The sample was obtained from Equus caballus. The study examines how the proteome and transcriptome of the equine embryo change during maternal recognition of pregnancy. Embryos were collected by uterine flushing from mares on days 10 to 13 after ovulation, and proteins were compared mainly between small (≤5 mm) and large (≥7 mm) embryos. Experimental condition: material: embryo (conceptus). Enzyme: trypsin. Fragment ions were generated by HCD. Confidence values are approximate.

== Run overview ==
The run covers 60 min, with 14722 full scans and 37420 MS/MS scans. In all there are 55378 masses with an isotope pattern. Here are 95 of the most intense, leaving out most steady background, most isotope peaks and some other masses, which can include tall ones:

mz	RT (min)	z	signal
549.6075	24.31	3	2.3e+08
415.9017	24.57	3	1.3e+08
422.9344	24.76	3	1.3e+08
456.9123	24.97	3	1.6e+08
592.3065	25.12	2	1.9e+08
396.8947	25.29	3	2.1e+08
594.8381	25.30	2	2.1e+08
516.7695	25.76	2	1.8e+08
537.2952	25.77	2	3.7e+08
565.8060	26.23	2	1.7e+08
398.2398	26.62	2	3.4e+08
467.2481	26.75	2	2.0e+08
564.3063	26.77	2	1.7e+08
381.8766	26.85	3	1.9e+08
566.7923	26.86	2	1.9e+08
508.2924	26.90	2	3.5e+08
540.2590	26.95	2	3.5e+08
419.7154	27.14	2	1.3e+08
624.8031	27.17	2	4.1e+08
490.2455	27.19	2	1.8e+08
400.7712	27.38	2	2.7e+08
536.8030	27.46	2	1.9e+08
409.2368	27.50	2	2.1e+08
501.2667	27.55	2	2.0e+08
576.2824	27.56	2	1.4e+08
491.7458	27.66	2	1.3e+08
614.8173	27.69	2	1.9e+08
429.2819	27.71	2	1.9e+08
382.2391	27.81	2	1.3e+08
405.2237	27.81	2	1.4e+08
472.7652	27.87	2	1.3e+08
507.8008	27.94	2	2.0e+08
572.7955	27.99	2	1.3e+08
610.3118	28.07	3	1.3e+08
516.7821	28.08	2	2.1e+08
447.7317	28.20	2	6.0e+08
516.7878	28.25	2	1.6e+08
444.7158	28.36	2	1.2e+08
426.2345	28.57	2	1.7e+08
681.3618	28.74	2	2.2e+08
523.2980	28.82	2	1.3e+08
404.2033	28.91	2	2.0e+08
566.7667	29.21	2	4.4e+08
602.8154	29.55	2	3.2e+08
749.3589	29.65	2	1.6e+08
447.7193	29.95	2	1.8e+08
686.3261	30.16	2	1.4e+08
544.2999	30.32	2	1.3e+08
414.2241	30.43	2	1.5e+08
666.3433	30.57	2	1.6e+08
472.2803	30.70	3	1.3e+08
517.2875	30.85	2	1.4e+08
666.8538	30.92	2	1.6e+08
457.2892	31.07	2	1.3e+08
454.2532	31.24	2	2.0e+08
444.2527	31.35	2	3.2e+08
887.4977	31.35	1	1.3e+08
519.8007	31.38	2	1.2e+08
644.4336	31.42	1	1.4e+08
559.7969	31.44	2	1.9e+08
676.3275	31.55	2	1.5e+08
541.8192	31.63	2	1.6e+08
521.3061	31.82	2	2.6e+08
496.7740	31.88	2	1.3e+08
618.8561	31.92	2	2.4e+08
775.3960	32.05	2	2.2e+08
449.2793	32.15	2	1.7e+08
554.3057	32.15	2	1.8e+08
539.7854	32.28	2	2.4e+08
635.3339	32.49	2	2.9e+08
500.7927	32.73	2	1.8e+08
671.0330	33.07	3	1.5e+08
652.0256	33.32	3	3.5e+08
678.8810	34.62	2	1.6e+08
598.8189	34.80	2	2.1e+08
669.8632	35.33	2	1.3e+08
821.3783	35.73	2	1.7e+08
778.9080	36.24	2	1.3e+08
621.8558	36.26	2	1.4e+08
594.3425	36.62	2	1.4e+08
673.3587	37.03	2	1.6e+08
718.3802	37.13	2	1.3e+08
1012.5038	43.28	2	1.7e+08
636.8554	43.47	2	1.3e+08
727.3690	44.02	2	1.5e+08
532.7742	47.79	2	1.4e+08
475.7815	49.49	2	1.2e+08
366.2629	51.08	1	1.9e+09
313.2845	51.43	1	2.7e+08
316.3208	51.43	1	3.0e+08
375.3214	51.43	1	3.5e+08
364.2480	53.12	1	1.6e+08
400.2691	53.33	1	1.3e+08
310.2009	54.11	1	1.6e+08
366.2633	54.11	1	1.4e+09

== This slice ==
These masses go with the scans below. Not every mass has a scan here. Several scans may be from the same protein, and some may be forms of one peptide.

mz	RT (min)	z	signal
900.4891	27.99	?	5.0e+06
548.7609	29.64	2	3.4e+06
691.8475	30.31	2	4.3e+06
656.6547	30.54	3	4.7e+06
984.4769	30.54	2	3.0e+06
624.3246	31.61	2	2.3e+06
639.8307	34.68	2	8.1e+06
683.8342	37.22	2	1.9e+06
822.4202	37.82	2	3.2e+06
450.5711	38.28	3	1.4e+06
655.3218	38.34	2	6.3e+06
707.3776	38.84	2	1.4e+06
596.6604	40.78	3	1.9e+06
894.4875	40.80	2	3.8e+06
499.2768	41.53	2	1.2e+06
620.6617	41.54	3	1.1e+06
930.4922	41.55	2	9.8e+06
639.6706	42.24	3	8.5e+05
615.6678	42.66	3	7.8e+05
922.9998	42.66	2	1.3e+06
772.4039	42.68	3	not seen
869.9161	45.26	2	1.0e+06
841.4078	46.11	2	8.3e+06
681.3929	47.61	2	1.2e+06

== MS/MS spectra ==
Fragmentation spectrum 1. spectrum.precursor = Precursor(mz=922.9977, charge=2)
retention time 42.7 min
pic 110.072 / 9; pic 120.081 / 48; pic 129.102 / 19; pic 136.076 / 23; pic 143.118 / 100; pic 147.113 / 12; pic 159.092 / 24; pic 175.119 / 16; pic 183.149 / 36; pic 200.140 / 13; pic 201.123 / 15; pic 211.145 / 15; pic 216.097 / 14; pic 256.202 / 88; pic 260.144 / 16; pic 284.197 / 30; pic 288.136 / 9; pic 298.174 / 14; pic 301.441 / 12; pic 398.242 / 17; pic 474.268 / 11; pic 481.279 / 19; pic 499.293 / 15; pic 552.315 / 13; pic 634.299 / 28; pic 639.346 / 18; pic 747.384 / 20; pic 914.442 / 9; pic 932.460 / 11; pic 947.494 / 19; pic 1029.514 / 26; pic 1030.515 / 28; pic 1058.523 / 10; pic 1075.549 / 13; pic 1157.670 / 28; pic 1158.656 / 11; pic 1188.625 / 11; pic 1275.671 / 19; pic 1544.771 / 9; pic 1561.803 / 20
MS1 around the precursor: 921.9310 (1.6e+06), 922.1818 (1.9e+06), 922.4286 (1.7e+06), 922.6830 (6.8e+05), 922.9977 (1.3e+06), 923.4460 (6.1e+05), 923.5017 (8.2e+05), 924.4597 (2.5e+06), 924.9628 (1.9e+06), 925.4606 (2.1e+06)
Ions assigned:
147.113,y1
474.268,y4
634.299,y5
747.384,y6
947.494,y8
1075.549,y9
1188.625,y10
1275.671,y11
1561.803,y14
284.197,b2
398.242,b3
499.293,b4
129.102,y1-H2O
1058.523,y9-NH3
1544.771,y14-NH3
481.279,b4-H2O
552.315,b5-H2O
639.346,b6-H2O
143.118,a1
256.202,a2
201.123,SI internal
216.097,NT internal
Top candidate: (cam)-IINTASIQSLIC(cam)NNVK - fair, 65%
Source protein: Prostaglandin G/H synthase 2 (PTGS2, O19183), if the peptide is right

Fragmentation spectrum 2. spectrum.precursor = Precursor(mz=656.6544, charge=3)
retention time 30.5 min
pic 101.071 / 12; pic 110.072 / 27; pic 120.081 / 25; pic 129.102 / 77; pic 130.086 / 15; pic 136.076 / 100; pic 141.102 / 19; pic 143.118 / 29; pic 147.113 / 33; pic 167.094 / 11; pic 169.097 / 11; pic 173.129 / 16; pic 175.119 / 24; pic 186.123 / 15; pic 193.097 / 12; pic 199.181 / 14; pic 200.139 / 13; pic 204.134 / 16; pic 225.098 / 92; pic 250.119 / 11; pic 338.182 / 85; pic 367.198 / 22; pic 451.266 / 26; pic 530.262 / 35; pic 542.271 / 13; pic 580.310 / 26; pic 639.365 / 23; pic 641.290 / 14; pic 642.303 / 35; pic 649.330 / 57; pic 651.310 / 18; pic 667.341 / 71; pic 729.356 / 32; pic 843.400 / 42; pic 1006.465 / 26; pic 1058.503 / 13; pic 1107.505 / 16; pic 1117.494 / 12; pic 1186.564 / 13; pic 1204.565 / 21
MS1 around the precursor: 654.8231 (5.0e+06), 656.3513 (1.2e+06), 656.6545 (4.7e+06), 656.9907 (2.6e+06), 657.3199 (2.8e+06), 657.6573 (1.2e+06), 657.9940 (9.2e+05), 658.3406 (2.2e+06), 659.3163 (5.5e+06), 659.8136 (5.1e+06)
Ions assigned:
147.113,y1
367.198,y3
530.262,y4
729.356,y6
843.400,y7
1006.465,y8
1107.505,y9
1204.565,y10
651.310,y11^2
225.098,b2
338.182,b3
451.266,b4
580.310,b5
667.341,b6
129.102,y1-H2O
130.086,y1-NH3
641.290,y5-NH3
1186.564,y10-H2O
642.303,y11-H2O^2
649.330,b6-H2O
101.071,imm Q
110.072,imm H
136.076,imm Y
Top candidate: SHLIESPPTYNAQYGYK - firm, 98%
Source protein: Prostaglandin G/H synthase 2 (PTGS2, O19183)

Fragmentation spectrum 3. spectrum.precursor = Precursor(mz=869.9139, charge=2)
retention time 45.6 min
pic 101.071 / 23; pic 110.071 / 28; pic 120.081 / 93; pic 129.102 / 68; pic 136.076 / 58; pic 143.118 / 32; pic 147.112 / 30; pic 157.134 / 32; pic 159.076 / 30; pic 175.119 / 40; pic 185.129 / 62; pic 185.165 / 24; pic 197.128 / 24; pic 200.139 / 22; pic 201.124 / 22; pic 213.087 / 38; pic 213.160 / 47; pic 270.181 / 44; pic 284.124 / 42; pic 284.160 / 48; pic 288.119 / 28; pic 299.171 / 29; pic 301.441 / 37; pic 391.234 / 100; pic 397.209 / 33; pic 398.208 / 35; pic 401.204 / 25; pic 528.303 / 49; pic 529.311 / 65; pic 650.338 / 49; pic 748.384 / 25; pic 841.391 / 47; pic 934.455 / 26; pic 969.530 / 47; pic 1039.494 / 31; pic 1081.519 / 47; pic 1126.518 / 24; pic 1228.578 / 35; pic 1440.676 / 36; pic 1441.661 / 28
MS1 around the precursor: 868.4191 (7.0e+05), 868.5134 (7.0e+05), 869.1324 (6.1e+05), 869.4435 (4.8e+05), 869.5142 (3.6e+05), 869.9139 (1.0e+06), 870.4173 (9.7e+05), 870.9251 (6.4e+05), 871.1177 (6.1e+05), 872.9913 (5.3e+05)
Ions assigned:
147.112,y1
391.234,y3
748.384,y6
934.455,y7
1081.519,y8
1228.578,y9
1440.676,y11
185.129,b2
299.171,b3
129.102,y1-H2O
157.134,a2
120.081,imm F
Top candidate: IANPDFFE(cam)DLEPFK - fair, 70%
Source protein: Calnexin (CANX, F6SPH9), if the peptide is right

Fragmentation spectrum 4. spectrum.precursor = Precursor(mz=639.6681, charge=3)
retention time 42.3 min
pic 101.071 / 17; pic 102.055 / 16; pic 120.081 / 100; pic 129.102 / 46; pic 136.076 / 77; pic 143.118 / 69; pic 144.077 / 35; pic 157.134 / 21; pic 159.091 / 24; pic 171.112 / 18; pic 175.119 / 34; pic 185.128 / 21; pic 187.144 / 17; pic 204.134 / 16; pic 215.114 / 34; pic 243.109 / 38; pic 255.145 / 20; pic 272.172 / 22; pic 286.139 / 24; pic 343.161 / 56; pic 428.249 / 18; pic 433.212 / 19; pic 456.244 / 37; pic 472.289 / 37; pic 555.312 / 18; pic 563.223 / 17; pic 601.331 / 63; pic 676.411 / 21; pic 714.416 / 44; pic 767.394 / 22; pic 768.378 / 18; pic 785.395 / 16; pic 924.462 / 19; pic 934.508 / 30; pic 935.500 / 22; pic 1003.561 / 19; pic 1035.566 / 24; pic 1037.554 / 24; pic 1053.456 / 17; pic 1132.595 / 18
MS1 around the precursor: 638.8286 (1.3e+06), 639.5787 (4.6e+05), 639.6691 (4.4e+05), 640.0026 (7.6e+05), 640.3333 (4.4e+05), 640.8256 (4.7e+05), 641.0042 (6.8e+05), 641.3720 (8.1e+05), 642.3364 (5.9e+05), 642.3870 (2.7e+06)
Ions assigned:
175.119,y1
272.172,y2
472.289,y4
601.331,y5
714.416,y6
934.508,y8
1132.595,y10
171.112,b1
286.139,b2
343.161,b3
456.244,b4
555.312,b5
785.395,b7
255.145,y2-NH3
767.394,b7-H2O
143.118,a1
428.249,a4
102.055,imm E
136.076,imm Y
Top candidate: (cam)-LDGLVETPTGYIESLPR - fair, 80%; else LD(cam)GLVETPTGYIESLPR - speculative, 5%
Positional isomers that this scan does not fully resolve.
Source protein: Nucleosome assembly protein 1 like 1 (NAP1L1, F7CC77)

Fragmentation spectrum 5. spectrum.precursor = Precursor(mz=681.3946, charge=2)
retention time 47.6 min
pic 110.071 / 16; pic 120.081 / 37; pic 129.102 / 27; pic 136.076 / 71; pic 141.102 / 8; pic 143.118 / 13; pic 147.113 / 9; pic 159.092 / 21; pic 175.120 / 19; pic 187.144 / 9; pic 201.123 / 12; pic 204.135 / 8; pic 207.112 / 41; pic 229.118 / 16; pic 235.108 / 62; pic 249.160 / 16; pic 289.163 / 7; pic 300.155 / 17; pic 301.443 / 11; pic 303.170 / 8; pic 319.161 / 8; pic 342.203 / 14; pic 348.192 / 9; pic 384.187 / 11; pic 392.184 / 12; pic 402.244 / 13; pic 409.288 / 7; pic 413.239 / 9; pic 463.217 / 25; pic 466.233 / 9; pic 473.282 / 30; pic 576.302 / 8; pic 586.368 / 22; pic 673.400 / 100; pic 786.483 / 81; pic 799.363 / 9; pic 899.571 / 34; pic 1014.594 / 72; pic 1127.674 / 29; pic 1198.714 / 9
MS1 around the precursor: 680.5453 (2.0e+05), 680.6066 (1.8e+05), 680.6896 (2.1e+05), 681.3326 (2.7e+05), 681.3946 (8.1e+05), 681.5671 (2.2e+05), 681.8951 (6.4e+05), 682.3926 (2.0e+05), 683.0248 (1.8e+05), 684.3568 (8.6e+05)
Ions assigned:
175.120,y1
289.163,y2
402.244,y3
473.282,y4
586.368,y5
673.400,y6
786.483,y7
899.571,y8
1014.594,y9
1127.674,y10
1198.714,y11
235.108,b2
348.192,b3
463.217,b4
576.302,b5
207.112,a2
201.123,LS internal
229.118,ID internal
300.155,AID internal
342.203,IDL internal
413.239,AIDL internal
136.076,imm Y
Top candidate: YAIDLLSLALNR - firm, 99%
Source protein: 3-keto-steroid reductase/17-beta-hydroxysteroid dehydrogenase 7 (HSD17B7, F6RST7)

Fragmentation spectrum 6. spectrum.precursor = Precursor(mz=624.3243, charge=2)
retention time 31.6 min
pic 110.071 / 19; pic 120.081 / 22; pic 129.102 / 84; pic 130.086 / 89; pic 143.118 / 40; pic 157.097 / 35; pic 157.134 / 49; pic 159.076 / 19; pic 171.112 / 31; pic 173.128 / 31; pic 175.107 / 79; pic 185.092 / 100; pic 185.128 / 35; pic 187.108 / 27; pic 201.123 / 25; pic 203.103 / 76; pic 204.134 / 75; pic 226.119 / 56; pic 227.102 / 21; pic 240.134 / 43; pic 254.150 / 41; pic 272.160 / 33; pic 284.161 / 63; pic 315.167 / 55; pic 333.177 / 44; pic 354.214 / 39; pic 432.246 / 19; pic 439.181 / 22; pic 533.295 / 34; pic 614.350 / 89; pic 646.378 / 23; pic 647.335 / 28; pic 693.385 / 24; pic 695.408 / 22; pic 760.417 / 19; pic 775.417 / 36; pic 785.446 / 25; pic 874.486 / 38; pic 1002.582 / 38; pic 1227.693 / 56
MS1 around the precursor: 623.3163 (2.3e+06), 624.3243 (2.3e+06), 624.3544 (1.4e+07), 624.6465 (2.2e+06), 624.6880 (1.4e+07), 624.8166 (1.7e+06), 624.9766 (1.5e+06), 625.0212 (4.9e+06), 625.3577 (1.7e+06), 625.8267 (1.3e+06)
Ions assigned:
204.134,y2
333.177,y3
533.295,y5
187.108,b2
129.102,y1-H2O
130.086,y1-NH3
315.167,y3-H2O
Top candidate: VSVSPADGVTEGK at M+2 - fair, 65%
Source protein: B-cell receptor CD22 (CD22, A0A3Q2HYR6), if the peptide is right

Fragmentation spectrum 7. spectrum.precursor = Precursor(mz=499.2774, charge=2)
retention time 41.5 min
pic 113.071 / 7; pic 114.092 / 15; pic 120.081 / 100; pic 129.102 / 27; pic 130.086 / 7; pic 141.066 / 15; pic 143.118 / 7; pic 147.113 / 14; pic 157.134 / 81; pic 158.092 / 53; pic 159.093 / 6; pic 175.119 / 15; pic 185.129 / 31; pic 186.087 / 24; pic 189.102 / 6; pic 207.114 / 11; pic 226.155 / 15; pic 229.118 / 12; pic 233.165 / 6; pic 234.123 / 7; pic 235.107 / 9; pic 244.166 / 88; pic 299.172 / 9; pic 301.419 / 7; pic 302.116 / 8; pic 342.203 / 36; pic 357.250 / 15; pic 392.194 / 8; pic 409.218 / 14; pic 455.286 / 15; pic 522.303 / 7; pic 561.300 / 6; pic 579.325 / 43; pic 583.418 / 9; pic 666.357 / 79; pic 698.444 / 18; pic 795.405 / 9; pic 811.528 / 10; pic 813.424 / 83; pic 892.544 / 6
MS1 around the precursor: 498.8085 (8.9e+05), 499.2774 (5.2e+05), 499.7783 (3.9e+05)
Ions assigned:
175.119,y1
409.218,y3
522.303,y4
579.325,y5
666.357,y6
813.424,y7
185.129,b2
158.092,y1-NH3
392.194,y3-NH3
157.134,a2
207.114,FS-CO internal
235.107,FS internal
120.081,imm F
Top candidate: ALFSGLFSR - firm, 99%
Source protein: 3-keto-steroid reductase/17-beta-hydroxysteroid dehydrogenase 7 (HSD17B7, F6RST7)

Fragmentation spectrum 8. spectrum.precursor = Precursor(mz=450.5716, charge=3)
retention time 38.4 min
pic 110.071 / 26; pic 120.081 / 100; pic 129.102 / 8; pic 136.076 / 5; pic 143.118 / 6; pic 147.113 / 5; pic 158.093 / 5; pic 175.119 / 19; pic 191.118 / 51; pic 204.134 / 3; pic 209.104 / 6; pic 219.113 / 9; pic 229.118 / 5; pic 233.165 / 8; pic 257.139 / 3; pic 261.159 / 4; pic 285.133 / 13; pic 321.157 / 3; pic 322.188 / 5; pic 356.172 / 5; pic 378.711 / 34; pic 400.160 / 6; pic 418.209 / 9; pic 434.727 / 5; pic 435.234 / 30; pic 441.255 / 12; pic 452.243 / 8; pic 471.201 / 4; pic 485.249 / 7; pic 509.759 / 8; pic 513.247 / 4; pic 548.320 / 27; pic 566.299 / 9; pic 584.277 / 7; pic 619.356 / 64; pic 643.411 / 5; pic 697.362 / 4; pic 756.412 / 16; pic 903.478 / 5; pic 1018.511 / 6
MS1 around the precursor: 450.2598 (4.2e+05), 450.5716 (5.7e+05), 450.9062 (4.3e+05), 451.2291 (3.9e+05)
Ions assigned:
175.119,y1
435.234,y3
548.320,y4
619.356,y5
756.412,y6
378.711,y6^2
903.478,y7
452.243,y7^2
1018.511,y8
509.759,y8^2
566.299,y9^2
219.113,b2
158.093,y1-NH3
321.157,y2-NH3
418.209,y3-NH3
191.118,a2
209.104,HA internal
229.118,LD internal
233.165,FL-CO internal
257.139,FH-CO internal
261.159,FL internal
285.133,FH internal
322.188,HAL internal
356.172,FHA internal
400.160,DFH internal
471.201,DFHA internal
513.247,LDFH internal
110.071,imm H
120.081,imm F
136.076,imm Y
Top candidate: AFLDFHALPYR - firm, 99%
Source protein: Prostaglandin E synthase 2 (A0A9L0RCU6)

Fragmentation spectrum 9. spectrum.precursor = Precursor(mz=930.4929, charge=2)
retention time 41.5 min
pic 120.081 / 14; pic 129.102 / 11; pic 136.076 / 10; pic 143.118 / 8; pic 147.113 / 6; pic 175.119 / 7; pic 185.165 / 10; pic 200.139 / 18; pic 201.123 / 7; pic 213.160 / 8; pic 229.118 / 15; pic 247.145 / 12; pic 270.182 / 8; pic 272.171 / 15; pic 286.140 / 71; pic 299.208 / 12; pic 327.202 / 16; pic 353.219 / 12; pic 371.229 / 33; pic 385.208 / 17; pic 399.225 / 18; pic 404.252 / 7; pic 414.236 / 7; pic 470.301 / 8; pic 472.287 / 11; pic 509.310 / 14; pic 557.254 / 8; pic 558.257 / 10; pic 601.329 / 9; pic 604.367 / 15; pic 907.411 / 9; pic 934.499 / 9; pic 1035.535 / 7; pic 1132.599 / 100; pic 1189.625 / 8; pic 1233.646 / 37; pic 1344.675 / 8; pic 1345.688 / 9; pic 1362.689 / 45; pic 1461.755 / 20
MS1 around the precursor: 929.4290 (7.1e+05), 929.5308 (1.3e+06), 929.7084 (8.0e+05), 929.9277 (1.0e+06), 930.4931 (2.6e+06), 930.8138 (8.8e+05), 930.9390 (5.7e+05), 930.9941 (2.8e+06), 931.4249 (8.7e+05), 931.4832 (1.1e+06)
Ions assigned:
175.119,y1
272.171,y2
472.287,y4
601.329,y5
934.499,y8
1132.599,y10
1233.646,y11
1362.689,y12
1461.755,y13
229.118,b2
286.140,b3
399.225,b4
1344.675,y12-H2O
201.123,a2
371.229,a4
185.165,LV-CO internal
213.160,LV internal
270.182,GLV internal
385.208,DGLV internal
136.076,imm Y
1345.688,y12-H2O M+1
Top candidate: LDGLVETPTGYIESLPR - firm, 99%
Source protein: Nucleosome assembly protein 1 like 1 (NAP1L1, F7CC77)

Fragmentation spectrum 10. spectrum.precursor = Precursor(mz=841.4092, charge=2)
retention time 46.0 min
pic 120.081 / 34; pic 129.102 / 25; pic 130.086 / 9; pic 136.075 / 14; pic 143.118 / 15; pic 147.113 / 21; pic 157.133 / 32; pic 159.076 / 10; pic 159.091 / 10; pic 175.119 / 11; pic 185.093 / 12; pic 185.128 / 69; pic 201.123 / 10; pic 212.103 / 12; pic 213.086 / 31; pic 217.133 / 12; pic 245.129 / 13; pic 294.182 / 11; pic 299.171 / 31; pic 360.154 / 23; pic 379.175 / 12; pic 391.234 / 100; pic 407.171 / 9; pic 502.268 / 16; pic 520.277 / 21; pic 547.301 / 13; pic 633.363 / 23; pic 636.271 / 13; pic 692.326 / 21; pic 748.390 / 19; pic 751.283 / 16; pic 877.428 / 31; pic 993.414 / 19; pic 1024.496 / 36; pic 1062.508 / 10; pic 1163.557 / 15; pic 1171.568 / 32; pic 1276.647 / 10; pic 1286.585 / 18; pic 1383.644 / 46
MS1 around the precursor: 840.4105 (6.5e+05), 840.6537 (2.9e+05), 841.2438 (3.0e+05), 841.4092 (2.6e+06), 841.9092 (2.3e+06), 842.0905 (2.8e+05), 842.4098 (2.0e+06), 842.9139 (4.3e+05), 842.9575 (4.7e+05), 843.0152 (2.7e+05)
Ions assigned:
147.113,y1
294.182,y2
391.234,y3
520.277,y4
633.363,y5
748.390,y6
877.428,y7
1024.496,y8
1171.568,y9
1286.585,y10
1383.644,y11
692.326,y11^2
185.128,b2
299.171,b3
129.102,y1-H2O
130.086,y1-NH3
502.268,y4-H2O
157.133,a2
185.093,PD-CO internal
212.103,NP internal
213.086,PD internal
217.133,PF-CO internal
245.129,PF internal
360.154,PDF internal
636.271,PDFFE internal
120.081,imm F
Top candidate: IANPDFFEDLEPFK - firm, 99%
Source protein: Calnexin (CANX, F6SPH9)

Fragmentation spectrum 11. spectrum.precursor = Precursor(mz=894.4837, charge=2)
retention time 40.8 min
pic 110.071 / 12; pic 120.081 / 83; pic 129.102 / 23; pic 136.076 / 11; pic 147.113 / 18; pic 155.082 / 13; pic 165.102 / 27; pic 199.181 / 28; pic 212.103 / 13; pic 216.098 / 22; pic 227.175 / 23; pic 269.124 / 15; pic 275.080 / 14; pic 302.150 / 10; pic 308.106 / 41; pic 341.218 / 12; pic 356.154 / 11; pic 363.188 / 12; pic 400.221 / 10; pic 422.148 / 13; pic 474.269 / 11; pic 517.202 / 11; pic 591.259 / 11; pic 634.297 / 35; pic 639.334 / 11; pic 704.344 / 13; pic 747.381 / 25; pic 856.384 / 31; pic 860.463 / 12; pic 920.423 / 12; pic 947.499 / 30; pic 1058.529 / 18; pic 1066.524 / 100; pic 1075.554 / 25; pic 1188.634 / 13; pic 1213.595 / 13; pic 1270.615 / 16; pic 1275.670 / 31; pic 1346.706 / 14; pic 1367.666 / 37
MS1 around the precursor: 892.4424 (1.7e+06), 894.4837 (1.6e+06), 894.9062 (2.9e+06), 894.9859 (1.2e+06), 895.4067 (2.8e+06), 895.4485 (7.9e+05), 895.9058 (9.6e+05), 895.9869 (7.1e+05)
Ions assigned:
147.113,y1
474.269,y4
634.297,y5
747.381,y6
860.463,y7
947.499,y8
1075.554,y9
1188.634,y10
1275.670,y11
1346.706,y12
227.175,b2
341.218,b3
129.102,y1-H2O
1058.529,y9-NH3
199.181,a2
400.221,INTA internal
Top candidate: IINTASIQSLIC(cam)NNVK - firm, 99%
Source protein: Prostaglandin G/H synthase 2 (PTGS2, O19183)

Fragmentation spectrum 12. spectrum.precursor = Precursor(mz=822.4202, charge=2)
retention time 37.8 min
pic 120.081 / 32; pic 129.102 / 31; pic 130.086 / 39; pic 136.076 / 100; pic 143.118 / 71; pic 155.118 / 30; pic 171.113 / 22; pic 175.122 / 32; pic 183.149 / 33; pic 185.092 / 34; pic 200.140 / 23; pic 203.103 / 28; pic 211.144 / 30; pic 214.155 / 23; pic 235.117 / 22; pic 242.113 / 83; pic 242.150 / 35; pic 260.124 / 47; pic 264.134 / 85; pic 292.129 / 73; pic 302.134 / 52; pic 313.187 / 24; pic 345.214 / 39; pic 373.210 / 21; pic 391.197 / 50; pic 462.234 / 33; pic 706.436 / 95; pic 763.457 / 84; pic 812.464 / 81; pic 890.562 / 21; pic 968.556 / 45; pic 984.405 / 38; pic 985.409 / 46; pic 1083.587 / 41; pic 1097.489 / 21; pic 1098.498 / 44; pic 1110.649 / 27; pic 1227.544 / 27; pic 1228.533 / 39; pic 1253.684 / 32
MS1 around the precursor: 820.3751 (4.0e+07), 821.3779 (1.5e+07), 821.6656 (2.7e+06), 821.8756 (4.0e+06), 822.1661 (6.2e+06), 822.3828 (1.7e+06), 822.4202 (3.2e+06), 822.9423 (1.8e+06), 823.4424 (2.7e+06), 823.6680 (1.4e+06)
Ions assigned: nothing assigned
Top candidate: unknown

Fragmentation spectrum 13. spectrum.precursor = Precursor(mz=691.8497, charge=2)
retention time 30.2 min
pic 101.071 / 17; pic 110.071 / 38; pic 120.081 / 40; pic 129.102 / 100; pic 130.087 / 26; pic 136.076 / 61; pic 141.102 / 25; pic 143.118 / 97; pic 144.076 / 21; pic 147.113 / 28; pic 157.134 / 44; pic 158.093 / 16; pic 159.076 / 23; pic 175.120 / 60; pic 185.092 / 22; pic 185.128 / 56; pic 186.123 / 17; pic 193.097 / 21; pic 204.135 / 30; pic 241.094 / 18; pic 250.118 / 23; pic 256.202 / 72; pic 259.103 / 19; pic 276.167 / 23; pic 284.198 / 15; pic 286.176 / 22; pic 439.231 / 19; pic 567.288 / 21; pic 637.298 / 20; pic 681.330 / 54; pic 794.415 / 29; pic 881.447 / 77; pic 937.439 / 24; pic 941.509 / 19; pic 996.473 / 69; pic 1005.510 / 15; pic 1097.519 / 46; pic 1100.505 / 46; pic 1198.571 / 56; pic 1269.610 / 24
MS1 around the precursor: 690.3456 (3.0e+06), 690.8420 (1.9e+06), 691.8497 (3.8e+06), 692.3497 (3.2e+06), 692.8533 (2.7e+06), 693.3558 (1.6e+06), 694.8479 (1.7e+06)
Ions assigned:
175.120,y1
276.167,y2
439.231,y3
567.288,y4
681.330,y5
794.415,y6
881.447,y7
996.473,y8
1097.519,y9
1198.571,y10
1269.610,y11
185.128,b2
286.176,b3
158.093,y1-NH3
157.134,a2
101.071,imm Q
136.076,imm Y
Top candidate: IATTDSLNQYTR - firm, 99%
Source protein: Kynurenine--oxoglutarate transaminase 3 (KYAT3, A0A3Q2HAK8)

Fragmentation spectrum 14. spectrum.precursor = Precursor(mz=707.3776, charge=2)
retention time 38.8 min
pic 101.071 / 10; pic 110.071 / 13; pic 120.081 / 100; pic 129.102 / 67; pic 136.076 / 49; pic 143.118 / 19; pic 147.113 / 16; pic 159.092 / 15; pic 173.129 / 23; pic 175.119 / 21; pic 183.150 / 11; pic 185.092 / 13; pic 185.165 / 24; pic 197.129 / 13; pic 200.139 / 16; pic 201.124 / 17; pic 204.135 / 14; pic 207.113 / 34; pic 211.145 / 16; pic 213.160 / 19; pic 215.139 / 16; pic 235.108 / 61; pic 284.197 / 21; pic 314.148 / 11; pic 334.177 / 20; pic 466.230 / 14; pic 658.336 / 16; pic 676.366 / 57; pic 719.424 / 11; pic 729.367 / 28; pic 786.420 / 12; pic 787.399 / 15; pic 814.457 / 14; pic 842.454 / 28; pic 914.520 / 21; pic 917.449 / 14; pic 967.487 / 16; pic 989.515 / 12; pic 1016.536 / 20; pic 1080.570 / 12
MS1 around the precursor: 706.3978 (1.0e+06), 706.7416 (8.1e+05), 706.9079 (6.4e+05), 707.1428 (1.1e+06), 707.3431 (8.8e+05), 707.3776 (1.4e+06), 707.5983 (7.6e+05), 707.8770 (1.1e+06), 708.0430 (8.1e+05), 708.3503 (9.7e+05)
Ions assigned:
147.113,y1
466.230,y3
676.366,y5
967.487,y7
1080.570,y8
235.108,b2
334.177,b3
129.102,y1-H2O
786.420,y6-H2O
787.399,y6-NH3
207.113,a2
183.150,PL-CO internal
185.165,VL-CO internal
211.145,PL internal
213.160,VL internal
284.197,AVL internal
101.071,imm Q
120.081,imm F
136.076,imm Y
Top candidate: YAVLYQPLFD(cam)K - fair, 75%
Source protein: Nucleosome assembly protein 1 like 1 (NAP1L1, F7CC77), if the peptide is right

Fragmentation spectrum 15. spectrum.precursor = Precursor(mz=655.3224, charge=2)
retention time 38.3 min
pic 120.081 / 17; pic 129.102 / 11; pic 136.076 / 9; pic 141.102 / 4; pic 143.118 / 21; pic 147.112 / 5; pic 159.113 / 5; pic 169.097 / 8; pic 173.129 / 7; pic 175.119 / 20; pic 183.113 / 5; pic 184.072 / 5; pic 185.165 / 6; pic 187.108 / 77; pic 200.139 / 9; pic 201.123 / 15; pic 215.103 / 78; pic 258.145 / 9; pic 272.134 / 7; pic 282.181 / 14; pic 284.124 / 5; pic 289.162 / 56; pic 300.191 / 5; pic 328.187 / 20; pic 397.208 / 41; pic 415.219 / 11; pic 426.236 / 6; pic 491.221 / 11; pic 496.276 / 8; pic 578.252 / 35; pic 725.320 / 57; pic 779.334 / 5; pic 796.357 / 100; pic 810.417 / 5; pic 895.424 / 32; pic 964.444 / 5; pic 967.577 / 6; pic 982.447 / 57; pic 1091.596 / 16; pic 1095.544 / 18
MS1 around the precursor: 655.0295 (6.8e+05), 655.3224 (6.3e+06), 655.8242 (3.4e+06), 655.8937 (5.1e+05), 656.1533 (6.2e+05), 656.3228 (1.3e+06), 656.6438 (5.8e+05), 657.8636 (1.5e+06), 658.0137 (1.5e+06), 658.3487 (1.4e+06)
Ions assigned:
175.119,y1
289.162,y2
491.221,y4
578.252,y5
725.320,y6
796.357,y7
895.424,y8
1095.544,y10
215.103,b2
328.187,b3
415.219,b4
272.134,y2-NH3
779.334,y7-NH3
964.444,y9-H2O
397.208,b4-H2O
496.276,b5-H2O
187.108,a2
300.191,a3
173.129,LS-CO internal
183.113,LS-H2O internal
201.123,LS internal
258.145,SVA internal
120.081,imm F
Top candidate: DVLSVAFSSDNR - firm, 99%
Source protein: Small ribosomal subunit protein RACK1 (RACK1, F7AWX3)

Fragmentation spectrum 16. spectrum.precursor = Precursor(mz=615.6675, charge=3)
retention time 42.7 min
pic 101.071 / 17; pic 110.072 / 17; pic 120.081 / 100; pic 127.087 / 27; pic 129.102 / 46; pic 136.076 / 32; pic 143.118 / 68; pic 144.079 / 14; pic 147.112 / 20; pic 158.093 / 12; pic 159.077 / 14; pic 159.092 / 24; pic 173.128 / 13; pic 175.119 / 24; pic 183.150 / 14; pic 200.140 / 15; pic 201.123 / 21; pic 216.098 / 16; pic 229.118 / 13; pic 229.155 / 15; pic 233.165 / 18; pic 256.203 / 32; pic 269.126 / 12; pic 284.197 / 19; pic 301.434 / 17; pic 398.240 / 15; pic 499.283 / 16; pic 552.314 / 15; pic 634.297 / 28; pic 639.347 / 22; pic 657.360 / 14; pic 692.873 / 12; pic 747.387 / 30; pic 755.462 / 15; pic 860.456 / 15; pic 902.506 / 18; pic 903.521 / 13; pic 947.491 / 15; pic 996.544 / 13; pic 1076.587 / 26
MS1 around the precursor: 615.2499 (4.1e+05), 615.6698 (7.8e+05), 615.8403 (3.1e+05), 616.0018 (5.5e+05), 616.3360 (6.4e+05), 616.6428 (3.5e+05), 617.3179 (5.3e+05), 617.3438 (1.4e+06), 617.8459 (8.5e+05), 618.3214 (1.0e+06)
Relative to scan 11, this peptide measures about 57.03 Da heavier. Recurring here: that scan's y1, y5, y6, y7 and y8. Shifted by that mass: scan 11's b2 to 284.197, b3 to 398.240.
Ions assigned:
147.112,y1
634.297,y5
747.387,y6
860.456,y7
947.491,y8
284.197,b2
398.240,b3
499.283,b4
657.360,b6
129.102,y1-H2O
229.155,y2-NH3
552.314,b5-H2O
639.347,b6-H2O
143.118,a1
256.203,a2
101.071,imm Q
Top candidate: (cam)-IINTASIQSLIC(cam)NNVK - fair, 75%
Source protein: Prostaglandin G/H synthase 2 (PTGS2, O19183), if the peptide is right

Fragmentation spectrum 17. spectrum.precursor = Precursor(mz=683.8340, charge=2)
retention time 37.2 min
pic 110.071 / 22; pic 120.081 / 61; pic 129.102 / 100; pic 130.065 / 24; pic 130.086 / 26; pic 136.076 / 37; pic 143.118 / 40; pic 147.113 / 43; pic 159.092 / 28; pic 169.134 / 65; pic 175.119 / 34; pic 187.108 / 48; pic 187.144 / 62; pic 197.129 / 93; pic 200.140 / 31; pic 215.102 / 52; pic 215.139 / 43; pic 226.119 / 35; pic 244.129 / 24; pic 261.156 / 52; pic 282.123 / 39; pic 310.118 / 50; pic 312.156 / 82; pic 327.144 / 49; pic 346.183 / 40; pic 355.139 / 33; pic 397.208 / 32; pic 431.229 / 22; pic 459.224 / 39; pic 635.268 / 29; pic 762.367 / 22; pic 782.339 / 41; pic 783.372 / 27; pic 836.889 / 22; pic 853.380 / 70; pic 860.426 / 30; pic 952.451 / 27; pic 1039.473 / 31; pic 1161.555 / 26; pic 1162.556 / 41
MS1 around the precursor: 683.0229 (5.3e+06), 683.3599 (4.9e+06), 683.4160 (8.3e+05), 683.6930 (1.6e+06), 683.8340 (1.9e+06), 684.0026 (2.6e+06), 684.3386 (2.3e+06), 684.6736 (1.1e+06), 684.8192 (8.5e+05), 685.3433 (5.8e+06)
Ions assigned: nothing assigned
Top candidate: no peptide assigned

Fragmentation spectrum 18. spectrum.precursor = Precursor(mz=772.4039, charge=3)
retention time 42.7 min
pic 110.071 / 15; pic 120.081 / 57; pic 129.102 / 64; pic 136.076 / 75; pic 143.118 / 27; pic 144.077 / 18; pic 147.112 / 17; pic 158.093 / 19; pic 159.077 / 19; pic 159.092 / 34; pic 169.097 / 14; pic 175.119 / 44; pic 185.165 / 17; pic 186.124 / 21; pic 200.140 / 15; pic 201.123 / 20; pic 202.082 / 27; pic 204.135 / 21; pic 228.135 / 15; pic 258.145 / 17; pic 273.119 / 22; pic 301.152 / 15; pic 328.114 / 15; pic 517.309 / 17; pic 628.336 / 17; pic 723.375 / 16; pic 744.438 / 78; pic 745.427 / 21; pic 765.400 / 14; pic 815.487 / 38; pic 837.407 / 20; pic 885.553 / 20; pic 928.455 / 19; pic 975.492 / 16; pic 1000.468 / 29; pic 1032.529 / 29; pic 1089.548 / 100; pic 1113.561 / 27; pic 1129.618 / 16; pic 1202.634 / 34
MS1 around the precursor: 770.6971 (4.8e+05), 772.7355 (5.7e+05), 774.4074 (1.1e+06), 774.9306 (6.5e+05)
Ions assigned:
175.119,y1
517.309,y5
744.438,y8
1032.529,y11
1089.548,y12
1202.634,y13
186.124,b2
723.375,b7
837.407,b8
1000.468,b9
1113.561,b10
158.093,y1-NH3
169.097,b2-NH3
200.140,LN-CO internal
228.135,LN internal
328.114,PDD internal
136.076,imm Y
Top candidate: GKPDDPLNYLIGGC(cam)AGGLTLGAR - good, 90%
Source protein: NADH dehydrogenase [ubiquinone] 1 alpha subcomplex subunit 11 (A0A9L0RV09)

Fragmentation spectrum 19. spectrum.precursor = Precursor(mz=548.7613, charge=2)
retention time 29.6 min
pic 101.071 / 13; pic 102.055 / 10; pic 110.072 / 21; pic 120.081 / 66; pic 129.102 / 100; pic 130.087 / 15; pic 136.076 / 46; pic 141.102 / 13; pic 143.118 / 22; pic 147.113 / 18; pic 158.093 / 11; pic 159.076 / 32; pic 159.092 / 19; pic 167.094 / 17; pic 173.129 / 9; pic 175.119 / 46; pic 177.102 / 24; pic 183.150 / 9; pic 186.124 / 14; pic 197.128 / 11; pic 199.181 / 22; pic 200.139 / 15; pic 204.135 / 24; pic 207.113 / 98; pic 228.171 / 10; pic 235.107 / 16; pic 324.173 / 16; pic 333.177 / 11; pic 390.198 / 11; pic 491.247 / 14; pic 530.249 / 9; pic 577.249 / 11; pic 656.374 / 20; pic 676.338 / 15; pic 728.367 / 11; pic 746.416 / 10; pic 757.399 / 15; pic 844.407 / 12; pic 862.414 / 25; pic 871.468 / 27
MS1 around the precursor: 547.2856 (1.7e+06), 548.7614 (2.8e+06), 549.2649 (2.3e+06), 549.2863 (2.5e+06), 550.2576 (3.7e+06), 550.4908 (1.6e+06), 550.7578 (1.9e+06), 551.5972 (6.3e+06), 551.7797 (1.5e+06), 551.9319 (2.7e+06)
Ions assigned:
147.113,y1
333.177,y2
390.198,y3
491.247,y4
862.414,y7
235.107,b2
129.102,y1-H2O
130.087,y1-NH3
844.407,y7-H2O
207.113,a2
102.055,imm E
120.081,imm F
Top candidate: SFEELTGE(cam)K - fair, 75%
Source protein: Prostaglandin G/H synthase 2 (PTGS2, O19183), if the peptide is right

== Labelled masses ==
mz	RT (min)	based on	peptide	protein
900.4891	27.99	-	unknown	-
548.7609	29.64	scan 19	SFEELTGE(cam)K (uncertain)	PTGS2, if the peptide is right
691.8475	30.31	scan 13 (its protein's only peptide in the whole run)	IATTDSLNQYTR	KYAT3 (rests on one peptide)
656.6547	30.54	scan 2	SHLIESPPTYNAQYGYK	PTGS2
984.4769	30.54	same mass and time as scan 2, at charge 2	SHLIESPPTYNAQYGYK	PTGS2
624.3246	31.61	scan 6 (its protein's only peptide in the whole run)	VSVSPADGVTEGK at M+2 (uncertain)	CD22, if the peptide is right (rests on one peptide)
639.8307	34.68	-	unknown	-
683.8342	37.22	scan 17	unknown	-
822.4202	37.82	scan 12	unknown	-
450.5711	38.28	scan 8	AFLDFHALPYR	Prostaglandin E synthase 2 (A0A9L0RCU6)
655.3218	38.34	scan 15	DVLSVAFSSDNR	RACK1
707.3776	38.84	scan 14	YAVLYQPLFD(cam)K (uncertain)	NAP1L1, if the peptide is right
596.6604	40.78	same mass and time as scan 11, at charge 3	IINTASIQSLIC(cam)NNVK	PTGS2
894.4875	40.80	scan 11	IINTASIQSLIC(cam)NNVK	PTGS2
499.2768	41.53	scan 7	ALFSGLFSR	HSD17B7
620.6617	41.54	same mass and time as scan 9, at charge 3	LDGLVETPTGYIESLPR	NAP1L1
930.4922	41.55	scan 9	LDGLVETPTGYIESLPR	NAP1L1
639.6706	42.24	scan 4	(cam)-LDGLVETPTGYIESLPR (site uncertain)	NAP1L1
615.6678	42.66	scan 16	(cam)-IINTASIQSLIC(cam)NNVK (uncertain)	PTGS2, if the peptide is right
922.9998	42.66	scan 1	(cam)-IINTASIQSLIC(cam)NNVK (uncertain)	PTGS2, if the peptide is right
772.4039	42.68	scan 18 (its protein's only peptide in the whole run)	GKPDDPLNYLIGGC(cam)AGGLTLGAR	NADH dehydrogenase [ubiquinone] 1 alpha subcomplex subunit 11 (A0A9L0RV09) (rests on one peptide)
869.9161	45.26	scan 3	IANPDFFE(cam)DLEPFK (uncertain)	CANX, if the peptide is right
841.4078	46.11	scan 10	IANPDFFEDLEPFK	CANX
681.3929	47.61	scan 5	YAIDLLSLALNR	HSD17B7

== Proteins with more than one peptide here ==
- Scans 2 and 11: 2 peptides of Prostaglandin G/H synthase 2 (PTGS2, O19183). These scans cover residues 107-123 and 544-559 of its 604 residues. Scans 1, 16 and 19 may belong here too.
- Scans 5 and 7: 2 peptides of 3-keto-steroid reductase/17-beta-hydroxysteroid dehydrogenase 7 (HSD17B7, F6RST7). These scans cover residues 104-112 and 199-210 of its 335 residues.